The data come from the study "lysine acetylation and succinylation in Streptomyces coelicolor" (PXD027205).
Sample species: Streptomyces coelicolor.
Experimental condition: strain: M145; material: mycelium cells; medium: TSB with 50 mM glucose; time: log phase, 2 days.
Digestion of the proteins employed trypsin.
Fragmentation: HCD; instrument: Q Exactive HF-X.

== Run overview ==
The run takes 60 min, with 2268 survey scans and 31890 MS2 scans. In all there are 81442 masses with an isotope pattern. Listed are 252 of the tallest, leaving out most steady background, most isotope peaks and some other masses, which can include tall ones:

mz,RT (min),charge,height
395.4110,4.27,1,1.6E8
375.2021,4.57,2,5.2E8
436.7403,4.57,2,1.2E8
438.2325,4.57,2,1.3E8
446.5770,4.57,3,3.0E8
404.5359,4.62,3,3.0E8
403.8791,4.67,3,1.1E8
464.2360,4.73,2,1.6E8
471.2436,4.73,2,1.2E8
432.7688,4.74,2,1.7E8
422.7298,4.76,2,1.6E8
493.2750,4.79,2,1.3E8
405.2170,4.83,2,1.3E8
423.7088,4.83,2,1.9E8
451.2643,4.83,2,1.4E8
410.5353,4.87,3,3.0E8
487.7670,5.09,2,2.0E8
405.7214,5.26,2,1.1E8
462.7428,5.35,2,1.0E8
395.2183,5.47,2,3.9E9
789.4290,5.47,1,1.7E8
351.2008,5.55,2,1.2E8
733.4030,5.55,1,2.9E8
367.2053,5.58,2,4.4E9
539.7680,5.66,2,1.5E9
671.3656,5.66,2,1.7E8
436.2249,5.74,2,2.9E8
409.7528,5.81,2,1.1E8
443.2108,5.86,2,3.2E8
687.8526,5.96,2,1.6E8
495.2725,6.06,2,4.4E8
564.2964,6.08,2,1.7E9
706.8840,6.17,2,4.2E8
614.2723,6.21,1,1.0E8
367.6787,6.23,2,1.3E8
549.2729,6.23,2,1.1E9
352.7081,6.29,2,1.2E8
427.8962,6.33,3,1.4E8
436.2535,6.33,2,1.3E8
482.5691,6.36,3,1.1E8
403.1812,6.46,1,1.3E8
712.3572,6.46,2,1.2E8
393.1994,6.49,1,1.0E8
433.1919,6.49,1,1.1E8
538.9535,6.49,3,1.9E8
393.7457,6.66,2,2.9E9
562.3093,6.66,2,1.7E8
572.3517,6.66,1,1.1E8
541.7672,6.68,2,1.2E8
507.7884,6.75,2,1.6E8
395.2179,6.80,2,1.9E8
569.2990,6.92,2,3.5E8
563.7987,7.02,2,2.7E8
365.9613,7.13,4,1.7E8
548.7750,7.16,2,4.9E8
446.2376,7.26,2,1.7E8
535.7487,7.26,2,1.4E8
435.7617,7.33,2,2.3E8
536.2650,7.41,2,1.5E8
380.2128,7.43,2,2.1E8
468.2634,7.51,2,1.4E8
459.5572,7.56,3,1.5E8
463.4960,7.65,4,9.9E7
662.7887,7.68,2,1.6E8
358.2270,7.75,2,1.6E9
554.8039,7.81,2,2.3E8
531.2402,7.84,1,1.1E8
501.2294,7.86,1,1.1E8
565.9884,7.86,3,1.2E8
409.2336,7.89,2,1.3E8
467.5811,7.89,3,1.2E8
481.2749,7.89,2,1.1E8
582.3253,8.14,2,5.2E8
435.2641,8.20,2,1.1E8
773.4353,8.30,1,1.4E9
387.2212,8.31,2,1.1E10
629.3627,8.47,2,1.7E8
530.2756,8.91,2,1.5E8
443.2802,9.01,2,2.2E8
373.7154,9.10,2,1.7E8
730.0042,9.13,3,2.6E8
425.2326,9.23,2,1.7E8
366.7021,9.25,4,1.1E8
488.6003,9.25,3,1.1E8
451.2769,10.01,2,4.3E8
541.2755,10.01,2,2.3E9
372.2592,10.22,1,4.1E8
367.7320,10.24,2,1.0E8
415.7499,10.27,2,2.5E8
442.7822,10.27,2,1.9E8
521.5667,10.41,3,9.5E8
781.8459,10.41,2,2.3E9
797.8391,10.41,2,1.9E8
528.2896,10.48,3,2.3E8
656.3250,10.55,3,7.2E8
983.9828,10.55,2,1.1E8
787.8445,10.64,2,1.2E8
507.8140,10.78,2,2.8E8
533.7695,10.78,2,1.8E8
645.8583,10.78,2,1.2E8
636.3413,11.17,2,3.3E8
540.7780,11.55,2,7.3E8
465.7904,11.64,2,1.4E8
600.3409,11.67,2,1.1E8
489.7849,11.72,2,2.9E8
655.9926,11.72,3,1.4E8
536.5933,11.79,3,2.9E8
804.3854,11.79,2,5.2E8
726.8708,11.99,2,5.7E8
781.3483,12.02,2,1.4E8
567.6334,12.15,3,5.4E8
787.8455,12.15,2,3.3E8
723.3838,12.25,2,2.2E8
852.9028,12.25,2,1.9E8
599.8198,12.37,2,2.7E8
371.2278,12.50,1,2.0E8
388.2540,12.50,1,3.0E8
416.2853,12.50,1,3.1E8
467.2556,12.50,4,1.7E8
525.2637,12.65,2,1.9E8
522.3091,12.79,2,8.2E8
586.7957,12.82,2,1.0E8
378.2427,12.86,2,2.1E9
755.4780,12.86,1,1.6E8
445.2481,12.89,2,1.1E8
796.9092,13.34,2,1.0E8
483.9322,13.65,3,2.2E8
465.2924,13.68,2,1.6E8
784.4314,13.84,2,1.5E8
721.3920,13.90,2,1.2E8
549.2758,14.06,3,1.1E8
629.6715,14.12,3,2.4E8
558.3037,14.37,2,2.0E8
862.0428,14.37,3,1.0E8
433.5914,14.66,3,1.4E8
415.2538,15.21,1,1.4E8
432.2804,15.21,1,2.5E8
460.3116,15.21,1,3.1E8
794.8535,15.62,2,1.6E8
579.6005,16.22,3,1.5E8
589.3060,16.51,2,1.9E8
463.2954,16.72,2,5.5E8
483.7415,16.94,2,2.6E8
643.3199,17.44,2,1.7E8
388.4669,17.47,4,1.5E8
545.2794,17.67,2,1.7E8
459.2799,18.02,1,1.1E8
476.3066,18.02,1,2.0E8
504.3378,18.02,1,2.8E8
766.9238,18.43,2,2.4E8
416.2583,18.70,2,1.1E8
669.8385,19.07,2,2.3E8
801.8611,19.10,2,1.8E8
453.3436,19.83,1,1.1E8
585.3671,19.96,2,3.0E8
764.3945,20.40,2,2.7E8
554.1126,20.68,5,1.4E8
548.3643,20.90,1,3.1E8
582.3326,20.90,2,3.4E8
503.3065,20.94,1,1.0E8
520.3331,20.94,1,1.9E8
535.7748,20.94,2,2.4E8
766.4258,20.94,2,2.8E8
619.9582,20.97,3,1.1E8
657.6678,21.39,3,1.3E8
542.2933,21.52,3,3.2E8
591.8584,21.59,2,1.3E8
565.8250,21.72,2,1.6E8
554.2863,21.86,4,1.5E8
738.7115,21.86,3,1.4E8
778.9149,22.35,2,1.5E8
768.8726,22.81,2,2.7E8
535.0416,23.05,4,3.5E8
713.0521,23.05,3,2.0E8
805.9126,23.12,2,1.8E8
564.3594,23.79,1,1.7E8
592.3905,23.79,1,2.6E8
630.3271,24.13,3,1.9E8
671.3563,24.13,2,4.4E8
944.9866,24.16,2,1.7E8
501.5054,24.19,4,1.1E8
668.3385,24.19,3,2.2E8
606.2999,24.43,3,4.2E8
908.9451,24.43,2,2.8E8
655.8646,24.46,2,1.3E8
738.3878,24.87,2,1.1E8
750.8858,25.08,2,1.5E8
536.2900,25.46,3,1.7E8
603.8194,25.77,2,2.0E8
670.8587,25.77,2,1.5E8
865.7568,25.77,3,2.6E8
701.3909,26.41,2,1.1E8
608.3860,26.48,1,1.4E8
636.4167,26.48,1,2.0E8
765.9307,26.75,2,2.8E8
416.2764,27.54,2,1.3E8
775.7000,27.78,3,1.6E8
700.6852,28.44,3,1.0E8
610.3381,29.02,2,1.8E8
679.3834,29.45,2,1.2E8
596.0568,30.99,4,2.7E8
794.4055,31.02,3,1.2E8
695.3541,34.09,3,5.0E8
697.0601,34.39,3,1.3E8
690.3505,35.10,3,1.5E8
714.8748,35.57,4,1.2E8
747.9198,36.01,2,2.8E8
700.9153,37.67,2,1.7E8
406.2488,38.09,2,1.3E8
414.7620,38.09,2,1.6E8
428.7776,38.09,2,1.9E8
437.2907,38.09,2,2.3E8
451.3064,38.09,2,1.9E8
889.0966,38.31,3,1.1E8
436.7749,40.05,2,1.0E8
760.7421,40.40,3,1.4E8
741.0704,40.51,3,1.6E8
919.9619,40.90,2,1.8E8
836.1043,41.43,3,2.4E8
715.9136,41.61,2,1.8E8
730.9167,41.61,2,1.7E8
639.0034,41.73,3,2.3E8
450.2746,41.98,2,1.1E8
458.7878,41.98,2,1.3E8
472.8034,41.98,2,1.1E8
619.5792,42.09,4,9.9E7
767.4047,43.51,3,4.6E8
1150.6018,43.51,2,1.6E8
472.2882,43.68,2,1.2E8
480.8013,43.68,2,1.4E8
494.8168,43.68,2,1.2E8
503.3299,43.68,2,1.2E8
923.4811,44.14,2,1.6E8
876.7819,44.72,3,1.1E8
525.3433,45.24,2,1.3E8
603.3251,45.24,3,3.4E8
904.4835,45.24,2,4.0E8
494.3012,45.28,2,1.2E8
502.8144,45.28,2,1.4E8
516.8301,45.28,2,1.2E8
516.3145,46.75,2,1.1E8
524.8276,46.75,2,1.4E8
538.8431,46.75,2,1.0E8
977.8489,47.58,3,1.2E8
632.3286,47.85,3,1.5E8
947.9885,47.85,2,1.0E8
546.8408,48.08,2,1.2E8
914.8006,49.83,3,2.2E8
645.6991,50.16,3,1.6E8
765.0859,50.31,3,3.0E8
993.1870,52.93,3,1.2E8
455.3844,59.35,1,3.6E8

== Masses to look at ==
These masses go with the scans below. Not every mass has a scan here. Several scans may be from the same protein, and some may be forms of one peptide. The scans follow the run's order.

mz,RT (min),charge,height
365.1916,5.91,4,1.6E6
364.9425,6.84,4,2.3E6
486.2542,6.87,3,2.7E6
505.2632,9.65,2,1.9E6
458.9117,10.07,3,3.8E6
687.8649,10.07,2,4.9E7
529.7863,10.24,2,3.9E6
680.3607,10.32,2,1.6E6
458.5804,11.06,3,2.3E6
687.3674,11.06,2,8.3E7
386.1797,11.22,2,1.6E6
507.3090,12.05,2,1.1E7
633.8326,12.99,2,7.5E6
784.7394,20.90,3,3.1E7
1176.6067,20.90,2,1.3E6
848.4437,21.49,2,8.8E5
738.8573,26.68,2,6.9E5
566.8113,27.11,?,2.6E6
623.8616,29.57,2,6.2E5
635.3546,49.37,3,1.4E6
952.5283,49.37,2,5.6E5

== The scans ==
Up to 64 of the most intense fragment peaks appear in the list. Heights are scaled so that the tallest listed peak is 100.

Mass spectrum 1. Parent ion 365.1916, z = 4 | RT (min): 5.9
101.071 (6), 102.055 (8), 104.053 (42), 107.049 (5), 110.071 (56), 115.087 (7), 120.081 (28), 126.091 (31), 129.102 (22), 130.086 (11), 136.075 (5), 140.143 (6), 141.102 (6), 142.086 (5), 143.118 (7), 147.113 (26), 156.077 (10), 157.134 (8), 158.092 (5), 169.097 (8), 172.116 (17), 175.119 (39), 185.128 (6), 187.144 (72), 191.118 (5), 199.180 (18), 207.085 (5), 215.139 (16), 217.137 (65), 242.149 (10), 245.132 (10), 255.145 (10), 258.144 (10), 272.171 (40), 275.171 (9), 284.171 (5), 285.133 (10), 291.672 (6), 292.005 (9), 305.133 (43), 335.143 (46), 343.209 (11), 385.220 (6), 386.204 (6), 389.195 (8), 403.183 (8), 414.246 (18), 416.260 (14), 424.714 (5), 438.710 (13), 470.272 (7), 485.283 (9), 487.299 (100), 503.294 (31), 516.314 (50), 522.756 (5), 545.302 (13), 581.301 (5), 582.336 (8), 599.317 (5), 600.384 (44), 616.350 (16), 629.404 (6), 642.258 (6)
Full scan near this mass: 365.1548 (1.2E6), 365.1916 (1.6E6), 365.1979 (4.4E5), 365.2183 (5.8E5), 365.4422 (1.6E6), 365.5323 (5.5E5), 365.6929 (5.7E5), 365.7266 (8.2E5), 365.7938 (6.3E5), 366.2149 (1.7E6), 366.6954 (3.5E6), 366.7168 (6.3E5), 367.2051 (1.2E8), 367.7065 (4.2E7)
Peak annotations:
imm. H	110.07
imm. M	104.05
y2+	272.17
y1+	175.12
y4+	414.25
b7++	438.71
y3+	343.21
y2-NH3+	255.15
y5+	485.28
y6+	582.34
y6++	291.67
b9++	522.76
y1-NH3+	158.09
Possible identities:
- MDLHK(carb)HAPAAAPR (65%)
- (carb)-MDLHKHAPAAAPR (20%)
These differ only in where the modification sits.

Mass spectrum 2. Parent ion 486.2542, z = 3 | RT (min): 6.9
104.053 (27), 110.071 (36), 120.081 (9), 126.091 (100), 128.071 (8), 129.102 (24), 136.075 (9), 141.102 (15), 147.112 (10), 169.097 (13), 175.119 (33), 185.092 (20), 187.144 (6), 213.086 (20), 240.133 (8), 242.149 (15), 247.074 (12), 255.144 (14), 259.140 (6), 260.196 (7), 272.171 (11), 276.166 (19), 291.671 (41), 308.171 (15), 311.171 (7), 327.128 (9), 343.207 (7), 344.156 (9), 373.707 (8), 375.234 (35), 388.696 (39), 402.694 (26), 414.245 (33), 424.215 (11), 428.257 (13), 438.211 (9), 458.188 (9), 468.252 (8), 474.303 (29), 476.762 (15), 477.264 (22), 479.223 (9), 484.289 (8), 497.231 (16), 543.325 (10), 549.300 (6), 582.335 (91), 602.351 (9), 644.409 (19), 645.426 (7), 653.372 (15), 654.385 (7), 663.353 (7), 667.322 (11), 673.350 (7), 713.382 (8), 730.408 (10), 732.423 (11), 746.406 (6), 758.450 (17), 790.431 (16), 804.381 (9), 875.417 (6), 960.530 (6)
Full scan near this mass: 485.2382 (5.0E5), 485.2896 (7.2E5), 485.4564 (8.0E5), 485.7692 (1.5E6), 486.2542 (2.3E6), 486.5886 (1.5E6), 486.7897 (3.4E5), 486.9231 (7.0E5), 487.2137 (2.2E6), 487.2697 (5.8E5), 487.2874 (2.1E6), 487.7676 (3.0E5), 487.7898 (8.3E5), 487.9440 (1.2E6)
Peak annotations:
imm. K(ac)-NH3	126.09
y6+	582.34
y6++	291.67
imm. H	110.07
y4+	414.25
y1+	175.12
imm. M	104.05
b6++	402.69
y8+	790.43
y7+	653.37
y2-NH3+	255.14
b2+	247.07
b5+	667.32
y2+	272.17
b7++	438.21
b6+	804.38
y5-NH3+	468.25
internal-APA	240.13
y3+	343.21
y12++	663.35
internal-APAA	311.17
y10++	549.30
b7+	875.42
y9+	960.53
Possible identities:
- MDLHK(ac)HAPAAAPR (99%)

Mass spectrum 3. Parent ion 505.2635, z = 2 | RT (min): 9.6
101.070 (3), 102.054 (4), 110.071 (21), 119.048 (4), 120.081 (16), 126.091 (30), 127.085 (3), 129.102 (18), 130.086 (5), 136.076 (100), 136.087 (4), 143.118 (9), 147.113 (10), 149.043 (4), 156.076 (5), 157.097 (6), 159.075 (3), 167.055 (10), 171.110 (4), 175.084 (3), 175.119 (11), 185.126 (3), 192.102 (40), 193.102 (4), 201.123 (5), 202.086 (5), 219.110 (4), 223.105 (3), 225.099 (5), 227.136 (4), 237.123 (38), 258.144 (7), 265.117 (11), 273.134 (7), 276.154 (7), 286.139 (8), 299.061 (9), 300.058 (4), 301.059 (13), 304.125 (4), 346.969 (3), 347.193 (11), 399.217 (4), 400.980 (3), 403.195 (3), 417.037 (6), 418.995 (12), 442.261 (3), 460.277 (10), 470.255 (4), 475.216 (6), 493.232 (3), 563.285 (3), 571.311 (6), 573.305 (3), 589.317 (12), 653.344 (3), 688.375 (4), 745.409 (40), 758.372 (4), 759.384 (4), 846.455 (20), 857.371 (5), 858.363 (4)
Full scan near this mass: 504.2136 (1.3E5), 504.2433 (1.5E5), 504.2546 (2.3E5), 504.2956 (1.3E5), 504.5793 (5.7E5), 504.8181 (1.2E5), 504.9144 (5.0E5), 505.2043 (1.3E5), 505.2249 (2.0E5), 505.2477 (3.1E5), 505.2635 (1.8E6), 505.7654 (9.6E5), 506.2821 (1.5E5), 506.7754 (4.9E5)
Peak annotations:
imm. Y	136.08
y7+	745.41
a2+	237.12
y8+	846.46
y1-H2O+	129.10
y5+	589.32
y3+	347.19
b2+	265.12
y4+	460.28
y1+	147.11
internal-GVE	286.14
y2+	276.15
y2-H2O+	258.14
internal-GV	157.10
y5-H2O+	571.31
y1-NH3+	130.09
b3-H2O+	304.13
imm. E	102.05
b4-H2O+	403.20
internal-LA	185.13
internal-TG	159.08
y4-H2O+	442.26
Possible identities:
- YTGVELAEK (99%)

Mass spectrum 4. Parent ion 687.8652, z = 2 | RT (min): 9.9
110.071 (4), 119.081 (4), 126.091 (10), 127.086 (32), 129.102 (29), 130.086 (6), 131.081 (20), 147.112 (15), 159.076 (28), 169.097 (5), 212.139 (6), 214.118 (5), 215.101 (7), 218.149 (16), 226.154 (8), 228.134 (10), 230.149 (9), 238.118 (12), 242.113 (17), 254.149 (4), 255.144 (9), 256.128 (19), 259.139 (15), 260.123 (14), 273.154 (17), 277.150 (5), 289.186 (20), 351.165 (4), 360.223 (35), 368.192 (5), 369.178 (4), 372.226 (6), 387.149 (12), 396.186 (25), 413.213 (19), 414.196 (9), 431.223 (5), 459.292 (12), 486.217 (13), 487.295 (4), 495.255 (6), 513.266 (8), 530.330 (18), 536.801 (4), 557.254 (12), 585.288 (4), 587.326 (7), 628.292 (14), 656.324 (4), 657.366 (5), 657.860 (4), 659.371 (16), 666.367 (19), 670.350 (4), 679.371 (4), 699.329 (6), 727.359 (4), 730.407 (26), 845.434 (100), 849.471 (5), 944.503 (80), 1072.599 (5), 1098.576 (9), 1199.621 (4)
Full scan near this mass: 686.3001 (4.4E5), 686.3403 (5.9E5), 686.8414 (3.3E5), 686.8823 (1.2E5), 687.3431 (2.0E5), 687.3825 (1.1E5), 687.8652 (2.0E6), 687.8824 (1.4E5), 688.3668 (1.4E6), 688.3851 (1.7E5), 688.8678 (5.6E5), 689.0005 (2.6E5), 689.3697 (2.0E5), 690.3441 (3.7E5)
Peak annotations:
y9+	845.43
y10+	944.50
y4+	360.22
y1-H2O+	129.10
b2+	159.08
y8+	730.41
y3+	289.19
a2+	131.08
b4-H2O+	413.21
y6+	530.33
internal-TK(carb)	273.15
b3-H2O+	242.11
y2+	218.15
y7+	659.37
y1+	147.11
b3+	260.12
b6-NH3+	628.29
y5+	459.29
internal-DAEA	387.15
internal-TK(carb)-H2O	255.14
b4-NH3+	414.20
y11-NH3+	1098.58
b5-NH3+	513.27
internal-VD	215.10
y1-NH3+	130.09
b7-NH3+	699.33
internal-TK(carb)V	372.23
b4+	431.22
internal-AAA	214.12
y12-NH3+	1199.62
Possible identities:
- SATK(carb)VDAEAVAAAK (90%)

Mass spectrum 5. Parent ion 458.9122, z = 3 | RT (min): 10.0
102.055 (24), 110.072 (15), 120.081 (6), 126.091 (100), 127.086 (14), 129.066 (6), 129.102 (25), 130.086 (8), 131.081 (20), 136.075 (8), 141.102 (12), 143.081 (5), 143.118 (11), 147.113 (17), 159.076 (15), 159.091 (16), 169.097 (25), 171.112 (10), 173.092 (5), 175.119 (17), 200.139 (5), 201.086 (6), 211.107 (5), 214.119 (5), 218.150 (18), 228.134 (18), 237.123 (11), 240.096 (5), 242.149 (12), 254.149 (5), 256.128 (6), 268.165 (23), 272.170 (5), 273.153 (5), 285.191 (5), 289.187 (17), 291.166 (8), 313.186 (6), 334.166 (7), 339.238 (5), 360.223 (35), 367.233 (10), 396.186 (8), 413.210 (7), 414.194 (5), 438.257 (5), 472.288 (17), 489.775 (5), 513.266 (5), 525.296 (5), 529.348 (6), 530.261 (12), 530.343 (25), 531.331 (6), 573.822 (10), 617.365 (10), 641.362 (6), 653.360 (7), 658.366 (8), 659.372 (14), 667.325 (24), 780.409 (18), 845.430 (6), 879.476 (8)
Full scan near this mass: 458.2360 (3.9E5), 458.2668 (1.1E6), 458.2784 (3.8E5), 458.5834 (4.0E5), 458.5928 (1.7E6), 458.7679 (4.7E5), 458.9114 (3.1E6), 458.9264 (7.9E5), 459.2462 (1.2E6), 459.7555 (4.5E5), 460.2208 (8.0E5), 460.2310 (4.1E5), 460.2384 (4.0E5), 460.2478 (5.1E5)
Peak annotations:
imm. K(ac)-NH3	126.09
y4+	360.22
y1-H2O+	129.10
imm. E	102.06
a2+	131.08
y2+	218.15
y1+	147.11
y3+	289.19
b2+	159.08
y7+	659.37
internal-AVA	242.15
imm. K(ac)	143.12
y1-NH3+	130.09
y7-H2O+	641.36
y9+	845.43
internal-AVAA	313.19
b8-NH3++	414.19
y2-H2O+	200.14
internal-AAA	214.12
Possible identities:
- SATK(ac)VDAEAVAAAK with an M+1 precursor (90%)

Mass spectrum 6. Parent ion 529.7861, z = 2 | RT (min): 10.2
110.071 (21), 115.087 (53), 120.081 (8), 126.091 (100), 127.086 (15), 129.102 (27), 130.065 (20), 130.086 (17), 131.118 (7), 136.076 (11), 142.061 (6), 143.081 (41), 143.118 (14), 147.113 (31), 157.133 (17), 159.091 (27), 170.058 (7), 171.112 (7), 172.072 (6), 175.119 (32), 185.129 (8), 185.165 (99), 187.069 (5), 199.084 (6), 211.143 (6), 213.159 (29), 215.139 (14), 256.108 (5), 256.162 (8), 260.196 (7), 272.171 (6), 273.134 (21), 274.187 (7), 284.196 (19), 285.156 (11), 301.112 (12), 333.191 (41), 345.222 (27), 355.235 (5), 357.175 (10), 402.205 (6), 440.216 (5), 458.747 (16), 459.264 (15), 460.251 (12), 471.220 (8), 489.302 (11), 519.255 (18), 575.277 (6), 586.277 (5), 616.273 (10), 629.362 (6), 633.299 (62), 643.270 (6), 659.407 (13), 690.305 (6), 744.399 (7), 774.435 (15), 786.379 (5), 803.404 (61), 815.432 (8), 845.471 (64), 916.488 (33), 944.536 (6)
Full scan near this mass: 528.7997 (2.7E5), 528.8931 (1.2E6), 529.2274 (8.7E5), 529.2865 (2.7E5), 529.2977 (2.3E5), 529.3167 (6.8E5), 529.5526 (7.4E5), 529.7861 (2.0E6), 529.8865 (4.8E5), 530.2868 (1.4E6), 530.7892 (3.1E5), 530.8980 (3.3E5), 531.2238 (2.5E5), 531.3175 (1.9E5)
Peak annotations:
imm. K(ac)-NH3	126.09
y5+	633.30
y6+	803.40
a2+	115.09
y2+	333.19
b2+	143.08
y7+	916.49
y1+	147.11
y1-H2O+	129.10
imm. W	159.09
y4+	519.26
y1-NH3+	130.09
y7++	458.75
imm. K(ac)	143.12
internal-NGE	301.11
y5-NH3+	616.27
internal-K(ac)NGE	471.22
b3+	256.16
y6++	402.21
y6-NH3+	786.38
internal-ALK(ac)	355.24
Possible identities:
- AALK(ac)NGEWK (99%)

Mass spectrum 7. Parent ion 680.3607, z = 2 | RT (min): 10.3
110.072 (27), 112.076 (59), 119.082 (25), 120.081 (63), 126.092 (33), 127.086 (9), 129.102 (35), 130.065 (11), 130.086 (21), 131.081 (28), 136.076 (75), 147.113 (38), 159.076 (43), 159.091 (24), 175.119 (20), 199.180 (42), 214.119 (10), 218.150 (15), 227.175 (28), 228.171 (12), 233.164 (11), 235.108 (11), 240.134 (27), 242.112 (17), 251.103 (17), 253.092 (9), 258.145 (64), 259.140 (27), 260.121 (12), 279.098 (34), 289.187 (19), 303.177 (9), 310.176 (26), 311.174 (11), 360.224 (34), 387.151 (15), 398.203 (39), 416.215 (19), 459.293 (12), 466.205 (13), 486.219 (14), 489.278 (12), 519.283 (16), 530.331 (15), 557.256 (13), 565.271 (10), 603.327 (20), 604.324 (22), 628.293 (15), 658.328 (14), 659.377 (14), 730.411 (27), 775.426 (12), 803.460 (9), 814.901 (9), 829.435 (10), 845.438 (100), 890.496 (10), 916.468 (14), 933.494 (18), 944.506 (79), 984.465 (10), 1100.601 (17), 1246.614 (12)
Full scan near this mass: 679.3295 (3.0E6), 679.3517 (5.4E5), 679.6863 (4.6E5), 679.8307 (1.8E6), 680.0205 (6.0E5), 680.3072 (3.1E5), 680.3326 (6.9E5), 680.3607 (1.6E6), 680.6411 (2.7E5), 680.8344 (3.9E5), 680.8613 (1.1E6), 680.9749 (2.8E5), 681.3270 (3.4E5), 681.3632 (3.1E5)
Compared with scan 4, the neutral mass is about 15.01 Da lighter. Recurring here: scan 4's y3+, y4+, y5+, y6+, y7+, y8+, y9+ and y10+. Moved by the same mass: that scan's b4+ to 416.22.
Peak annotations:
y9+	845.44
y10+	944.51
b2+	159.08
b4-H2O+	398.20
y1+	147.11
y1-H2O+	129.10
y4+	360.22
a2+	131.08
y8+	730.41
y1-NH3+	130.09
y3+	289.19
b4+	416.22
b3-H2O+	242.11
y11+	1100.60
y2+	218.15
y6+	530.33
internal-DAEA	387.15
y7+	659.38
y5+	459.29
b3+	260.12
internal-AAA	214.12
Possible identities:
- SATK(fo)VDAEAVAAAK (90%)

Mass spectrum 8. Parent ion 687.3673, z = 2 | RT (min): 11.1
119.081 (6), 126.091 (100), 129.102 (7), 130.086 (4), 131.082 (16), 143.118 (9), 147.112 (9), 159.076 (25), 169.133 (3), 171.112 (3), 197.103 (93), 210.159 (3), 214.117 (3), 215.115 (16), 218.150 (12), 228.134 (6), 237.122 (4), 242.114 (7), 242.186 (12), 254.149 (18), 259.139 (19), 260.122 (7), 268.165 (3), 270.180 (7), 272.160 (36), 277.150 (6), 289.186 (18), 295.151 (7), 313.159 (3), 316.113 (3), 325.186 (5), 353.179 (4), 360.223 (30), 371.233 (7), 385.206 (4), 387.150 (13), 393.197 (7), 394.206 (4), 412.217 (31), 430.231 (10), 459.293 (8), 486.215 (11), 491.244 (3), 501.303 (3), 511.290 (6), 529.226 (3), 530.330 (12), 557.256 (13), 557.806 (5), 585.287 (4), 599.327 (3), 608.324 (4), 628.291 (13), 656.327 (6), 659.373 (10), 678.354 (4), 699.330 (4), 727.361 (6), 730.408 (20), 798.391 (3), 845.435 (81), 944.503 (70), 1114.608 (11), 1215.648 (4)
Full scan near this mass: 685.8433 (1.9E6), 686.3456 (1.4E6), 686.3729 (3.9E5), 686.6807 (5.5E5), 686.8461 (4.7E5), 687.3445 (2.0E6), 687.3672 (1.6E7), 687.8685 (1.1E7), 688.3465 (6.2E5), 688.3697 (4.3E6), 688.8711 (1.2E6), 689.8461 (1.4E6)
Compared with scan 4, the neutral mass is about 1.00 Da lighter. The peaks in common include that scan's y3+, y4+, y5+, y6+, y7+, y8+, y9+ and y10+. Shifted by that mass: that scan's b4+ to 430.23.
Peak annotations:
imm. K(ac)-NH3	126.09
y9+	845.44
y10+	944.50
y3-NH3+	272.16
b4-H2O+	412.22
y4+	360.22
b2+	159.08
y8+	730.41
y3+	289.19
a2+	131.08
internal-DAEA	387.15
y2+	218.15
internal-K(ac)V-CO	242.19
y6+	530.33
y11+	1114.61
y7+	659.37
b4+	430.23
imm. K(ac)	143.12
y1+	147.11
y5+	459.29
y1-H2O+	129.10
b3+	260.12
internal-K(ac)V	270.18
b3-H2O+	242.11
b5-H2O+	511.29
y11++	557.81
y12+	1215.65
internal-K(ac)VD	385.21
y1-NH3+	130.09
p-H2O++	678.35
internal-AV	171.11
y12-H2O++	599.33
internal-AAA	214.12
internal-DAE	316.11
Possible identities:
- SATK(ac)VDAEAVAAAK (99%)

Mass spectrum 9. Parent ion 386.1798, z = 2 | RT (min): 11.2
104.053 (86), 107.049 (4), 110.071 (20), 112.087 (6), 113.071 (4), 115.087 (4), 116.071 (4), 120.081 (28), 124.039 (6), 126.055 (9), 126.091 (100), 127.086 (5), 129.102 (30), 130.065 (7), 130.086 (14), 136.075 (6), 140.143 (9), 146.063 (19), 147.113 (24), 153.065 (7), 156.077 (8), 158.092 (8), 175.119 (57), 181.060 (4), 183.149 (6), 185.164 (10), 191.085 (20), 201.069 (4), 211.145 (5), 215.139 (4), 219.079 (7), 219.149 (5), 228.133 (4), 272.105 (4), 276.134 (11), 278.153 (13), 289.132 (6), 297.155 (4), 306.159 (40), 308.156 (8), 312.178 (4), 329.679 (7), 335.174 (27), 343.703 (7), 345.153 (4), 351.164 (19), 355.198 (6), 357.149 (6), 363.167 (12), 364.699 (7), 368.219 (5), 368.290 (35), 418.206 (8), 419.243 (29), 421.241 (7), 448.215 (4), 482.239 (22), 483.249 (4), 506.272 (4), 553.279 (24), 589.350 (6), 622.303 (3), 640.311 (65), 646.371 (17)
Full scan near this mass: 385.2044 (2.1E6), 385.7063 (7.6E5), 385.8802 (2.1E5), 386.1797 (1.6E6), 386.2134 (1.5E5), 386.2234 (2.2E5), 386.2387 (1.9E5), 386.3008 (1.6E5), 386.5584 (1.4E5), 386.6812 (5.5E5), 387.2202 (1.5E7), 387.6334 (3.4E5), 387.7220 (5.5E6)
Peak annotations:
imm. M	104.05
y6+	640.31
y1-H2O+	129.10
imm. F	120.08
y3+	335.17
y1+	147.11
y5+	553.28
y4+	482.24
a2+	191.09
y1-NH3+	130.09
y2+	278.15
internal-SAFG	363.17
internal-AFG	276.13
b2+	219.08
b2-H2O+	201.07
b3-H2O+	272.11
y6-H2O+	622.30
Possible identities:
- MSAFGMK (99%)

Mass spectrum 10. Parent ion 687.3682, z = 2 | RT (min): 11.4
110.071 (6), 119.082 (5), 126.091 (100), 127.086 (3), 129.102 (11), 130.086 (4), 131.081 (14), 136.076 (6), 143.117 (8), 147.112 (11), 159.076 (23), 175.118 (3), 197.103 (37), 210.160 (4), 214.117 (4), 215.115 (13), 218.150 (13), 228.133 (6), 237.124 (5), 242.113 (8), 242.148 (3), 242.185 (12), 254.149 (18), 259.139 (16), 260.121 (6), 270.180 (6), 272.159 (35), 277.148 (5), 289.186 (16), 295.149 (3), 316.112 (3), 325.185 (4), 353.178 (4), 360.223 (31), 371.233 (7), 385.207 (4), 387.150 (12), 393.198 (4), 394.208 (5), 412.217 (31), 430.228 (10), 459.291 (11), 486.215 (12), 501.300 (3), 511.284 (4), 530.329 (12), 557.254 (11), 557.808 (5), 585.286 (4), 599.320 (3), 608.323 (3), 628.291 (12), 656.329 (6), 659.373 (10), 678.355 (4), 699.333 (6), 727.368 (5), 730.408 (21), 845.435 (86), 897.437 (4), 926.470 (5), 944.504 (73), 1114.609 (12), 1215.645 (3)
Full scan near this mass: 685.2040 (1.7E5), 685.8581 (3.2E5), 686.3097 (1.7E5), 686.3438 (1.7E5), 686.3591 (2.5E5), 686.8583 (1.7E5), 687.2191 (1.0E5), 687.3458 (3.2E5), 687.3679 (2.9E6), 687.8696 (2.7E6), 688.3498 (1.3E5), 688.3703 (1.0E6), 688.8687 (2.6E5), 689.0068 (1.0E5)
Same precursor as scan 8 and at about the same time. Shared peaks include that scan's y6+, y7+, y8+, y9+, y10+, y11+, y11++ and y12+.
Peak annotations:
imm. K(ac)-NH3	126.09
y9+	845.44
y10+	944.50
y3-NH3+	272.16
y4+	360.22
b4-H2O+	412.22
b2+	159.08
y8+	730.41
y3+	289.19
a2+	131.08
y2+	218.15
y6+	530.33
internal-K(ac)V-CO	242.19
internal-DAEA	387.15
y11+	1114.61
y1+	147.11
y1-H2O+	129.10
y5+	459.29
y7+	659.37
b4+	430.23
imm. K(ac)	143.12
b3-H2O+	242.11
b3+	260.12
internal-K(ac)V	270.18
y11++	557.81
b5-H2O+	511.28
p-H2O++	678.36
internal-K(ac)VD	385.21
y1-NH3+	130.09
internal-AAA	214.12
b9-H2O+	897.44
internal-DAE	316.11
internal-AVA	242.15
y12+	1215.65
y12-H2O++	599.32
Possible identities:
- SATK(ac)VDAEAVAAAK (99%)

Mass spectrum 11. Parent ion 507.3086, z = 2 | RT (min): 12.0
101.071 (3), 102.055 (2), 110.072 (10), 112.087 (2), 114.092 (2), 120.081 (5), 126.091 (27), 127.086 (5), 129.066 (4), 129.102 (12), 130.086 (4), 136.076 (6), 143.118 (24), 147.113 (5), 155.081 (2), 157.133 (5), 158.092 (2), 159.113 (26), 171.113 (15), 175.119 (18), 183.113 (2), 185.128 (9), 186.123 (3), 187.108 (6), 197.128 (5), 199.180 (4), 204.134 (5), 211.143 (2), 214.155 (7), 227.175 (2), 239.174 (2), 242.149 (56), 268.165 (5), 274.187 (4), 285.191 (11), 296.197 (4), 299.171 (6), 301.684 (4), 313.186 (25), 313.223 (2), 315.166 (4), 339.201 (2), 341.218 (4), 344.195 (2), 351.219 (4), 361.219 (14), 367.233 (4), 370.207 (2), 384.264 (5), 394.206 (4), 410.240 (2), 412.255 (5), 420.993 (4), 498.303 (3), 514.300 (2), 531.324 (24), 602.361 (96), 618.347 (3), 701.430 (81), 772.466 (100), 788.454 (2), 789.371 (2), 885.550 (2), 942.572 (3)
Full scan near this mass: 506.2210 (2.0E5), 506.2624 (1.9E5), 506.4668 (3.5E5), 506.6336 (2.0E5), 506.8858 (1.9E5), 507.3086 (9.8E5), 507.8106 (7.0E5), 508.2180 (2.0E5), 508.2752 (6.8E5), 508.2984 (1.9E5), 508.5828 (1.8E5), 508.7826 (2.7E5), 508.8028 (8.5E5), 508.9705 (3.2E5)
Peak annotations:
y7+	772.47
y5+	602.36
y6+	701.43
b3+	242.15
imm. K(ac)-NH3	126.09
internal-SV-CO	159.11
b4+	313.19
imm. K(ac)	143.12
y4+	531.32
y1+	175.12
internal-GI	171.11
y3+	361.22
a4+	285.19
internal-IA	185.13
a3+	214.16
internal-SV	187.11
internal-IA-CO	157.13
b5+	412.26
y2+	274.19
b2+	129.07
y6++	351.22
internal-VAK(ac)	341.22
y5++	301.68
y9+	942.57
p-H2O++	498.30
a2+	101.07
y8+	885.55
y3-NH3+	344.20
y1-NH3+	158.09
y4-NH3+	514.30
imm. R-NH3	112.09
Possible identities:
- AGIAVAK(ac)SVR (99%)

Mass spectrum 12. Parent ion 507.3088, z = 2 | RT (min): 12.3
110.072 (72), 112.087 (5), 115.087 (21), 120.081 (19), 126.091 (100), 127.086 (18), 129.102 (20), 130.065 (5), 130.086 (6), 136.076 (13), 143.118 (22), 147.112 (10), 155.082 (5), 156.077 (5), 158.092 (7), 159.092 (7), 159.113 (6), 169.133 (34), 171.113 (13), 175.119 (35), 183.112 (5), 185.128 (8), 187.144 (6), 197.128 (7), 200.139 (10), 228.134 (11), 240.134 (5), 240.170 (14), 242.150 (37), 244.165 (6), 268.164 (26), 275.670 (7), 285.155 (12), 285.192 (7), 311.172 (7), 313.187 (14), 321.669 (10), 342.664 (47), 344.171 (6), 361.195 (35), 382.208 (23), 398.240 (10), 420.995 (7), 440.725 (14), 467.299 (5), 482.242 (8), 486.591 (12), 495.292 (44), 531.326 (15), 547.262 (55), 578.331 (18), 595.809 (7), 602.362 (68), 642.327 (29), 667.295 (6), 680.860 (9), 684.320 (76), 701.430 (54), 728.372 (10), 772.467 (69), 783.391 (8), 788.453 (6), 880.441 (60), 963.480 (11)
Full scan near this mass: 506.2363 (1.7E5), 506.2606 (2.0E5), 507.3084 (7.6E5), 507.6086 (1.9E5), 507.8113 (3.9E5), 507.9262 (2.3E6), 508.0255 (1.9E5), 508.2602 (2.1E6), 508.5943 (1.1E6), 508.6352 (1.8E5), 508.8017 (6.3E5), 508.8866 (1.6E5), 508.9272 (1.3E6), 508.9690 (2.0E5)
Same precursor as scan 11 and at about the same time. The peaks in common include scan 11's b3+, b4+, y1+, y4+, y5+, y6+ and y7+.
Peak annotations:
imm. K(ac)-NH3	126.09
y7+	772.47
y5+	602.36
y6+	701.43
b3+	242.15
y1+	175.12
imm. K(ac)	143.12
y4+	531.33
b4+	313.19
y1-NH3+	158.09
a4+	285.19
imm. R-NH3	112.09
Possible identities:
- AGIAVAK(ac)SVR (99%)

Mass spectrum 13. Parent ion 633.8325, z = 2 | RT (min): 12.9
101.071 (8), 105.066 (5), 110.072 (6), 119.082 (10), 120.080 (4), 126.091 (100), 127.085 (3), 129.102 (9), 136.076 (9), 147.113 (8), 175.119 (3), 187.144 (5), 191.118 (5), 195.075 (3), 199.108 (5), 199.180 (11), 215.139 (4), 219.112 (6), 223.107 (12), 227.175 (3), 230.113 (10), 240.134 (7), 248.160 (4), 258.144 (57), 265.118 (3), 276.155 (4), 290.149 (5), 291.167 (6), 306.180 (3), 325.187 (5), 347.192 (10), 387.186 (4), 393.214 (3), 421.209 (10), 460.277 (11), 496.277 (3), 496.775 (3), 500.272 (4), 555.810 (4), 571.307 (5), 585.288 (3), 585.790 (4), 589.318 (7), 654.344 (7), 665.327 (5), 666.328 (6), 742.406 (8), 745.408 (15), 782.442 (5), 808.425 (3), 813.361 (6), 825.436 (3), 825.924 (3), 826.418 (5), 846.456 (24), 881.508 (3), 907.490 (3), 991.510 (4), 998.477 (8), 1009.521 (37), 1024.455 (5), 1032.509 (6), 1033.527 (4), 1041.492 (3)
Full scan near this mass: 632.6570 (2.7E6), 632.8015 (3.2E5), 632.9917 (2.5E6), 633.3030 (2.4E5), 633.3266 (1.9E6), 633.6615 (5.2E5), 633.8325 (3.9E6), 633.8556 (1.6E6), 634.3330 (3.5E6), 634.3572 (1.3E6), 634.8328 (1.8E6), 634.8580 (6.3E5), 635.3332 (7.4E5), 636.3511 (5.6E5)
Against scan 3, this peptide measures about 257.14 Da heavier. Recurring here: scan 3's y1+, y2+, y3+, y4+, y5+, y7+ and y8+.
Peak annotations:
imm. K(ac)-NH3	126.09
b2+	258.14
y9+	1009.52
y8+	846.46
y7+	745.41
y4+	460.28
y3+	347.19
b3+	421.21
y1-H2O+	129.10
imm. Y	136.08
y1+	147.11
y5+	589.32
b2-H2O+	240.13
y5-H2O+	571.31
b9+	991.51
y2+	276.16
internal-TGVE	387.19
a3+	393.21
Possible identities:
- SK(ac)YTGVELAEK (99%)

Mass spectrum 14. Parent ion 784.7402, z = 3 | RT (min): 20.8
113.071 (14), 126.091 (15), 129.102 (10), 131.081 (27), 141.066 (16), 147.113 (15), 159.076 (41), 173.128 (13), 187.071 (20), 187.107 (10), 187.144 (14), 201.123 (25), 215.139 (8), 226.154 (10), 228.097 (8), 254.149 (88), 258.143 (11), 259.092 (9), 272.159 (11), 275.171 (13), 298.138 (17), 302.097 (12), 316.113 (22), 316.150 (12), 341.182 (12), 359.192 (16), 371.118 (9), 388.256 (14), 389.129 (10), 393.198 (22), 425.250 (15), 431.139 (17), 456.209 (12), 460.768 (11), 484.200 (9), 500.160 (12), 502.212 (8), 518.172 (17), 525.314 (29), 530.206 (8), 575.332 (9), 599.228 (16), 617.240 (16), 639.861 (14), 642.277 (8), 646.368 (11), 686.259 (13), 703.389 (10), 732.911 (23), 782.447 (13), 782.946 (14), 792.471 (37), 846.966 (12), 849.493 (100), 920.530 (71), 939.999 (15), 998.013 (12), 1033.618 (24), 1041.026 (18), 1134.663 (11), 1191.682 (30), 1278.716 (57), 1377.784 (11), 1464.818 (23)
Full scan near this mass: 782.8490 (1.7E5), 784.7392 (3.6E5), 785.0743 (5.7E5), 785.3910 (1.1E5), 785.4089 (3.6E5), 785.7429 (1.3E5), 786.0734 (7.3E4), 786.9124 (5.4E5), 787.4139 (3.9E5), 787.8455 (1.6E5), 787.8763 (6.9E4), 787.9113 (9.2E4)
Peak annotations:
y7+	849.49
b3-H2O+	254.15
y8+	920.53
y12+	1278.72
b2+	159.08
y6+	792.47
y11+	1191.68
y4+	525.31
a2+	131.08
internal-LS	201.12
y9+	1033.62
y14+	1464.82
y14++	732.91
internal-GEE	316.11
internal-GE	187.07
y20++	1041.03
internal-DGEE	431.14
internal-LSD-H2O	298.14
b4+	359.19
b2-H2O+	141.07
y1+	147.11
y7++	425.25
y18++	940.00
imm. K(ac)-NH3	126.09
y15++ isotope	782.95
y12++	639.86
internal-TL-CO	187.14
y3+	388.26
y15++	782.45
internal-LS-CO	173.13
y2+	275.17
y16++	846.97
b4-H2O+	341.18
internal-LSD	316.15
internal-DGE	302.10
b5-H2O+	456.21
y2-NH3+	258.14
b3+	272.16
y10+	1134.66
internal-PK(ac)HLQ	646.37
y8++	460.77
y13+	1377.78
y1-H2O+	129.10
internal-VS	187.11
internal-SDGE	389.13
internal-EE	259.09
internal-TL	215.14
b7-H2O+	642.28
Possible identities:
- GTLSDGEEVSVSGTLAGPK(ac)HLQK (99%)

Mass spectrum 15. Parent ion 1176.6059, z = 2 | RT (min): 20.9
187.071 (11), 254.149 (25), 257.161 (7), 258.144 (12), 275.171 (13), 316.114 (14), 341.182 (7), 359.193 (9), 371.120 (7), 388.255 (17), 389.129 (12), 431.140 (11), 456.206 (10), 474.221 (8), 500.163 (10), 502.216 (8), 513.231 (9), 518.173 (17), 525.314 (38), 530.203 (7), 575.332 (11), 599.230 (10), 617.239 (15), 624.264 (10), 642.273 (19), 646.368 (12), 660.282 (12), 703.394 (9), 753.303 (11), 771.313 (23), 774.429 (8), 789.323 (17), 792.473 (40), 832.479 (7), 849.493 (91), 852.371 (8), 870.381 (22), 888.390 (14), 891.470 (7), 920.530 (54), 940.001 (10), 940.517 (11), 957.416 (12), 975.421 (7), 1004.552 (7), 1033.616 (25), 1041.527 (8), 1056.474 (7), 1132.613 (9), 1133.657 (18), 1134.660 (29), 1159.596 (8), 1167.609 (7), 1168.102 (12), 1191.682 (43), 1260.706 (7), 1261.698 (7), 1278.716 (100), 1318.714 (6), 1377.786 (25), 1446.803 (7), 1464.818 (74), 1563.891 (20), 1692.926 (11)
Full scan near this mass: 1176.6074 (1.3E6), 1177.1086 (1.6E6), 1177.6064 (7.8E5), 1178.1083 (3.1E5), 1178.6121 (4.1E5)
Same neutral mass as scan 14, at another charge and at about the same time. Recurring here: that scan's y8+, y9+, y10+, y11+, y12+, y13+, y14+ and y18++.
Peak annotations:
y12+	1278.72
y7+	849.49
y14+	1464.82
y8+	920.53
y11+	1191.68
y6+	792.47
y4+	525.31
y10+	1134.66
y9+	1033.62
y13+	1377.79
b3-H2O+	254.15
b8-H2O+	771.31
b9-H2O+	870.38
y15+	1563.89
b7-H2O+	642.27
b8+	789.32
y3+	388.26
b9+	888.39
internal-GEE	316.11
y2+	275.17
internal-PK(ac)HLQ	646.37
y2-NH3+	258.14
b10-H2O+	957.42
p-H2O++ isotope	1168.10
internal-SDGE	389.13
b7+	660.28
internal-GE	187.07
internal-DGEE	431.14
y16+	1692.93
y18++	940.00
b5-H2O+	456.21
b4+	359.19
b6-H2O+	513.23
b5+	474.22
b4-H2O+	341.18
y12-NH3+	1261.70
y14-H2O+	1446.80
y2-H2O+	257.16
b10+	975.42
p-H2O++	1167.61
b11-H2O+	1056.47
y12-H2O+	1260.71
Possible identities:
- GTLSDGEEVSVSGTLAGPK(ac)HLQK (99%)

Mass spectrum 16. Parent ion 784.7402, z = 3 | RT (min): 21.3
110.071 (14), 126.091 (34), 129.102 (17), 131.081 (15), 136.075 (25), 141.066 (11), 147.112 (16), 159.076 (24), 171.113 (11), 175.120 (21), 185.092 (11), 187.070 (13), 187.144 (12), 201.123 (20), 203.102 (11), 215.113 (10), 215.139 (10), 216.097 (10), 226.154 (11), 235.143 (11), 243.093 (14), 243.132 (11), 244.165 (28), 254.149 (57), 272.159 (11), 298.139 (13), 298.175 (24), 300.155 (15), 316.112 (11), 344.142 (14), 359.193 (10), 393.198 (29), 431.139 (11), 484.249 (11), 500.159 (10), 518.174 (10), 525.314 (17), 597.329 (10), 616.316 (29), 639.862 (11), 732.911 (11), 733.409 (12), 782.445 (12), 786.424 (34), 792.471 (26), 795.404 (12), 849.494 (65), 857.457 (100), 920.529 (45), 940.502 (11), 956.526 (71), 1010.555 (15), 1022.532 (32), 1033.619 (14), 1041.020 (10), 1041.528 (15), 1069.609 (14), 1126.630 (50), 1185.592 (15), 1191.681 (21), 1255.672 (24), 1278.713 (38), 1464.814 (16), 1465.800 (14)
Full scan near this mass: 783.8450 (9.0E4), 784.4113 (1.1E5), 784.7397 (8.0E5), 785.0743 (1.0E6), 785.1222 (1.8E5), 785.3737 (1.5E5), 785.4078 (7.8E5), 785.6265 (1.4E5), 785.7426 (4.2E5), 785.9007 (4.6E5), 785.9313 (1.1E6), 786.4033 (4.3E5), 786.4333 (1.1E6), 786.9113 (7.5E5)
Same precursor as scan 14. The peaks in common include that scan's y9+, y11+, y12+, y12++, y14+, y14++, y15++ and y20++.
Peak annotations:
y7+	849.49
b3-H2O+	254.15
y8+	920.53
y12+	1278.71
imm. K(ac)-NH3	126.09
a3+	244.17
y6+	792.47
b2+	159.08
y11+	1191.68
y1-H2O+	129.10
y4+	525.31
y14+	1464.81
y1+	147.11
a2+	131.08
y20++ isotope	1041.53
imm. H	110.07
y9+	1033.62
y14++ isotope	733.41
y15++	782.45
y14++	732.91
b2-H2O+	141.07
internal-DGEE	431.14
b3+	272.16
internal-GEE	316.11
y12++	639.86
b4+	359.19
y20++	1041.02
Possible identities:
- GTLSDGEEVSVSGTLAGPK(ac)HLQK (99%)

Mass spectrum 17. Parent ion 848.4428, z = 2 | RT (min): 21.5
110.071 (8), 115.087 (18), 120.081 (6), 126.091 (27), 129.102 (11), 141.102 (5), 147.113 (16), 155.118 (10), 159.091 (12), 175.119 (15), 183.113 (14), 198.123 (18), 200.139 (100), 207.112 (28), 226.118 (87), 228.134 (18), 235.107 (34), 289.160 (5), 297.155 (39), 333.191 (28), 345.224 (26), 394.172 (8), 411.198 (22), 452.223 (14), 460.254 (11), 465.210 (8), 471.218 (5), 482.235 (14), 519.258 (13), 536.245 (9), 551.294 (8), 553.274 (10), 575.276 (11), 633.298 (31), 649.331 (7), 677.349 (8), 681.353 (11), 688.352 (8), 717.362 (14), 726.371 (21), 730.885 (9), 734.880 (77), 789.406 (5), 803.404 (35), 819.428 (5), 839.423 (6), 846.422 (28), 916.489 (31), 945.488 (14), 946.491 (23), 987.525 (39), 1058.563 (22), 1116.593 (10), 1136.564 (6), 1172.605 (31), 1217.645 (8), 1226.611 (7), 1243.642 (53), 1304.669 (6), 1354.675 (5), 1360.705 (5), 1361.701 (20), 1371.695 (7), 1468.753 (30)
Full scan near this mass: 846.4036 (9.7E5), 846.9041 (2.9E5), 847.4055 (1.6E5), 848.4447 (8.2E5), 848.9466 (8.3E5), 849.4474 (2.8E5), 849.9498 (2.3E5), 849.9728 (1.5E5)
Compared with scan 6, this peptide measures about 637.31 Da heavier. Recurring here: that scan's y1+, y2+, y4+, y5+, y6+ and y7+.
Peak annotations:
a2+	200.14
internal-PQ	226.12
y13++	734.88
y11+	1243.64
y8+	987.53
internal-PQA	297.16
y6+	803.40
y5+	633.30
y7+	916.49
y10+	1172.61
y13+	1468.75
y2+	333.19
imm. K(ac)-NH3	126.09
y9+	1058.56
internal-PQAN	411.20
y13-NH3++	726.37
b2+	228.13
internal-PQ-CO	198.12
y1+	147.11
internal-PQANA	482.24
y4+	519.26
imm. W	159.09
y1-H2O+	129.10
internal-PQANAA	553.27
y12-H2O++	677.35
y12+	1371.70
y11-NH3+	1226.61
y12-NH3+	1354.68
internal-K(ac)NGE	471.22
Possible identities:
- NIPQANAALK(ac)NGEWK (99%)

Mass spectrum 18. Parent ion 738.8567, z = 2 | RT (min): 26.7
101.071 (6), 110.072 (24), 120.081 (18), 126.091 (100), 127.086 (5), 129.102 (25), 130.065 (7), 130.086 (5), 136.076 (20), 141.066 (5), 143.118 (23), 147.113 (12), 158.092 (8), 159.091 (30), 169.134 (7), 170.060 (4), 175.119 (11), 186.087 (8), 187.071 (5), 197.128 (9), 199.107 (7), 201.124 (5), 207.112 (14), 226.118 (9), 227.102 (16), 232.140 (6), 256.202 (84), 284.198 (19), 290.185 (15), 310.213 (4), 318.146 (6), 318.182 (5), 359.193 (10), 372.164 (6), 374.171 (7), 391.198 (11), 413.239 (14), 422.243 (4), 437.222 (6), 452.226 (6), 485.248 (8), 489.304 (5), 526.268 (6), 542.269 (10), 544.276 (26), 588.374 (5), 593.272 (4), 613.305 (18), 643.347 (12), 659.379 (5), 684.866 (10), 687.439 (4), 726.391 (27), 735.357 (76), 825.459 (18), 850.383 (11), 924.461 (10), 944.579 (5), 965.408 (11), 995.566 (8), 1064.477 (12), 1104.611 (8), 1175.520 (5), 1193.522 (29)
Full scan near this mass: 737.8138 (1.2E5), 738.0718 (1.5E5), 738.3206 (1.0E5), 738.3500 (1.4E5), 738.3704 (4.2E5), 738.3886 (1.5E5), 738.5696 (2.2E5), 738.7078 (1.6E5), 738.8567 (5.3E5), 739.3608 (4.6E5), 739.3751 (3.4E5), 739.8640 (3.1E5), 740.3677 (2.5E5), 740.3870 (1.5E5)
Peak annotations:
imm. K(ac)-NH3	126.09
a2+	256.20
y6+	735.36
imm. W	159.09
y10+	1193.52
a1+	143.12
imm. Y	136.08
b2+	284.20
b3+	413.24
y9+	1064.48
y8+	965.41
y7+	850.38
y1+	175.12
y1-NH3+	158.09
y2+	232.14
y4+	452.23
y10-H2O+	1175.52
Possible identities:
- K(ac)IEVDDPWGYGR (99%)

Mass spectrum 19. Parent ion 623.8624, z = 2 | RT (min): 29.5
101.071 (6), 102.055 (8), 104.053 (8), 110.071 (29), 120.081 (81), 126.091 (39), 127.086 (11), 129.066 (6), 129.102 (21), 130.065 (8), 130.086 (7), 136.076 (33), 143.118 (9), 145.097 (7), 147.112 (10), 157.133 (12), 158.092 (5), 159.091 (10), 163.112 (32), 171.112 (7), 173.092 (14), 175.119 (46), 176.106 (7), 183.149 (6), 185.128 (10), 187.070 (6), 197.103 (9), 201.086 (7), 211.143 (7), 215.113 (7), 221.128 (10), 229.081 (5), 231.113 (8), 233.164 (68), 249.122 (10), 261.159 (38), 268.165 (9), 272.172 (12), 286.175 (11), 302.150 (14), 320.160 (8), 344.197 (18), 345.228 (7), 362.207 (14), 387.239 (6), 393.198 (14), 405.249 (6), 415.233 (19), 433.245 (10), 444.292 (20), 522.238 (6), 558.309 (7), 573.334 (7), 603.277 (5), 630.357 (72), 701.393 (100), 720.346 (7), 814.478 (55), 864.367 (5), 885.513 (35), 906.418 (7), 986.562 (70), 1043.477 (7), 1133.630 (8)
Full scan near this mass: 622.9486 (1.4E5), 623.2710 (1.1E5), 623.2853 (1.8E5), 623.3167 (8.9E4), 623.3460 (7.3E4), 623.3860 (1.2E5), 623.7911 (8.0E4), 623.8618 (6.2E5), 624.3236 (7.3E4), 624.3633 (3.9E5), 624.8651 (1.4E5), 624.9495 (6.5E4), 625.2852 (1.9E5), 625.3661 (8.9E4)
Peak annotations:
y7+	701.39
imm. F	120.08
y6+	630.36
y10+	986.56
a2+	233.16
y8+	814.48
y1+	175.12
b2+	261.16
y9+	885.51
y4+	444.29
b4-H2O+	415.23
b3-H2O+	344.20
b3+	362.21
internal-TA	173.09
internal-FTA-H2O	302.15
internal-AL-CO	157.13
internal-TAL	286.18
b4+	433.25
internal-FT	249.12
internal-FT-CO	221.13
internal-AL	185.13
internal-VA-CO	143.12
internal-TAL-H2O	268.17
internal-FT-H2O	231.11
imm. E	102.06
internal-FTA	320.16
y11+	1133.63
y3+	345.23
internal-TA-CO	145.10
internal-VA	171.11
y11-H2O++	558.31
y5+	573.33
internal-AG-CO	101.07
internal-AG	129.07
a4+	405.25
internal-GE	187.07
y1-NH3+	158.09
Possible identities:
- IFTALAGEVAVR (99%)

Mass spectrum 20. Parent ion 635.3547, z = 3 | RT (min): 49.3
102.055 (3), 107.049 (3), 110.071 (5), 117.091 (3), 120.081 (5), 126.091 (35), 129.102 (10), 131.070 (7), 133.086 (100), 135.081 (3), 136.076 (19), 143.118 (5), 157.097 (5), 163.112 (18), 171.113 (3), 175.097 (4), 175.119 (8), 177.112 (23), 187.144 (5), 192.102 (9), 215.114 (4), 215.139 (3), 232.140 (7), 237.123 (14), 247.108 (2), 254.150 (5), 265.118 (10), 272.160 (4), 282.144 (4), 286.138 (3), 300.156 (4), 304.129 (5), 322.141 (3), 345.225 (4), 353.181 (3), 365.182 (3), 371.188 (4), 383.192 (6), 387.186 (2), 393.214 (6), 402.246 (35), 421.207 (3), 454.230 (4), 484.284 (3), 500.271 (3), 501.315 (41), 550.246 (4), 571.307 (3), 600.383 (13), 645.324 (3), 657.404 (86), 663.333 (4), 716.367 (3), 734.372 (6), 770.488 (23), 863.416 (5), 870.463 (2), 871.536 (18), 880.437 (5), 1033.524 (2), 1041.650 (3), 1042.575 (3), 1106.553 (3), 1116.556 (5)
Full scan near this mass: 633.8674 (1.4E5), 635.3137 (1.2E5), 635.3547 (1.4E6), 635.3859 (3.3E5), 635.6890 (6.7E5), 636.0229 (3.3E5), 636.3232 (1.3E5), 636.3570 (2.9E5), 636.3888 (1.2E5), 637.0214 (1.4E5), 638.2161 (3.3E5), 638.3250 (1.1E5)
Peak annotations:
y7+	657.40
y5+	501.32
y4+	402.25
imm. K(ac)-NH3	126.09
y8+	770.49
imm. Y	136.08
y9+	871.54
a2+	237.12
y6+	600.38
b2+	265.12
internal-GV-CO	129.10
y1+	175.12
y2+	232.14
a4+	393.21
b7+	734.37
b3-H2O+	304.13
internal-GV	157.10
b8+	863.42
imm. K(ac)	143.12
internal-TL-CO	187.14
internal-K(ac)T-H2O	254.15
b10-H2O+	1116.56
b6+	663.33
b5+	550.25
internal-EK(ac)-H2O	282.14
y3+	345.23
internal-EK(ac)	300.16
y2-NH3+	215.11
internal-K(ac)T	272.16
internal-GVE	286.14
b4+	421.21
b7-H2O+	716.37
y10+	1041.65
internal-TL	215.14
b3+	322.14
y5-NH3+	484.28
imm. E	102.06
internal-LG	171.11
b6-H2O+	645.32
b9+	1033.52
b2-H2O+	247.11
internal-TGVE	387.19
Possible identities:
- YTGVELAEK(ac)TLGVVGLGR (99%)

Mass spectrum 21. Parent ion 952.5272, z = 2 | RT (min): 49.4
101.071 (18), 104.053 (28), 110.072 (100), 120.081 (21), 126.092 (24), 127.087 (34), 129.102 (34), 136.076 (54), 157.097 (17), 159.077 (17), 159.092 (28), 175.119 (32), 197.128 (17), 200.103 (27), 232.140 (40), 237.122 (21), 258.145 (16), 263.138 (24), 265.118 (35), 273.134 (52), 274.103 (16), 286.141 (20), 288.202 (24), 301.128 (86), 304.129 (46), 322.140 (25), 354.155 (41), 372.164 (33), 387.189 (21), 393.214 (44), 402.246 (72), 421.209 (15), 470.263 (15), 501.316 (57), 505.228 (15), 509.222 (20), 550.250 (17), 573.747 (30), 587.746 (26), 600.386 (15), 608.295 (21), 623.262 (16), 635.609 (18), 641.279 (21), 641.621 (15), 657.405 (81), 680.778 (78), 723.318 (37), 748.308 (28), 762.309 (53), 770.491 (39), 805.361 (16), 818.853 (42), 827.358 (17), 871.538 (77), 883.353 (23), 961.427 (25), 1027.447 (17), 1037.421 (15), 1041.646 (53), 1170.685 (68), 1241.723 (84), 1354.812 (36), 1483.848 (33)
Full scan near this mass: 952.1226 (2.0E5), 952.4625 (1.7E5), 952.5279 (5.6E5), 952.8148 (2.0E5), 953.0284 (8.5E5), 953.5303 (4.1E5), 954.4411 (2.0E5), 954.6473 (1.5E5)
The same neutral mass as scan 20, in a different charge state and at about the same time. The peaks in common include scan 20's y2+, y4+, y5+, y6+, y7+, y8+, y9+ and y10+.
Peak annotations:
y12+	1241.72
y7+	657.41
y9+	871.54
y4+	402.25
y11+	1170.69
y5+	501.32
imm. Y	136.08
y10+	1041.65
b3-H2O+	304.13
a4+	393.21
y2+	232.14
y8+	770.49
y13+	1354.81
b2+	265.12
internal-GV-CO	129.10
y14+	1483.85
y1+	175.12
b3+	322.14
imm. K(ac)-NH3	126.09
a2+	237.12
internal-TGVE	387.19
internal-GVE	286.14
internal-GV	157.10
internal-TG	159.08
b5+	550.25
internal-TGV	258.15
y6+	600.39
b4+	421.21
Possible identities:
- YTGVELAEK(ac)TLGVVGLGR (99%)

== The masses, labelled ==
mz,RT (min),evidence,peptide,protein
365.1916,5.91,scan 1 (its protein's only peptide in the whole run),MDLHK(carb)HAPAAAPR (site uncertain),Uncharacterized protein (Q9FBN3) (rests on one peptide)
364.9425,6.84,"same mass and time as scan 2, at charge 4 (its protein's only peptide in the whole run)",MDLHK(ac)HAPAAAPR,Uncharacterized protein (Q9FBN3) (rests on one peptide)
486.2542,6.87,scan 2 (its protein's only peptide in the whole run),MDLHK(ac)HAPAAAPR,Uncharacterized protein (Q9FBN3) (rests on one peptide)
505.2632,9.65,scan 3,YTGVELAEK,serA
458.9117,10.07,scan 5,SATK(ac)VDAEAVAAAK with an M+1 precursor,serA
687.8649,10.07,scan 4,SATK(carb)VDAEAVAAAK,serA
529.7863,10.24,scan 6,AALK(ac)NGEWK,serA
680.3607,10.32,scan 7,SATK(fo)VDAEAVAAAK,serA
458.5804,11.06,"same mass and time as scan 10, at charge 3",SATK(ac)VDAEAVAAAK,serA
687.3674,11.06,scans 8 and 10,SATK(ac)VDAEAVAAAK,serA
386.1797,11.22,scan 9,MSAFGMK,serA
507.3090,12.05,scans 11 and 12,AGIAVAK(ac)SVR,serA
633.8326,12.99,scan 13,SK(ac)YTGVELAEK,serA
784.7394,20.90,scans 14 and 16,GTLSDGEEVSVSGTLAGPK(ac)HLQK,serA
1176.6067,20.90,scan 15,GTLSDGEEVSVSGTLAGPK(ac)HLQK,serA
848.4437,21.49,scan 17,NIPQANAALK(ac)NGEWK,serA
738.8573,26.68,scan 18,K(ac)IEVDDPWGYGR,ctaD1
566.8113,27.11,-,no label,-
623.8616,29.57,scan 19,IFTALAGEVAVR,serA
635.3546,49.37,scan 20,YTGVELAEK(ac)TLGVVGLGR,serA
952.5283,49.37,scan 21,YTGVELAEK(ac)TLGVVGLGR,serA

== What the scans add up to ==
- Scans 3, 4, 5, 6, 7, 8, 9, 10, 11, 12, 13, 14, 15, 16, 17, 19, 20 and 21: 10 peptides of D-3-phosphoglycerate dehydrogenase (serA, Q9Z564). These scans cover residues 52-65, 117-131, 133-152, 161-167, 292-301, 337-348 and 417-439 of its 529 residues.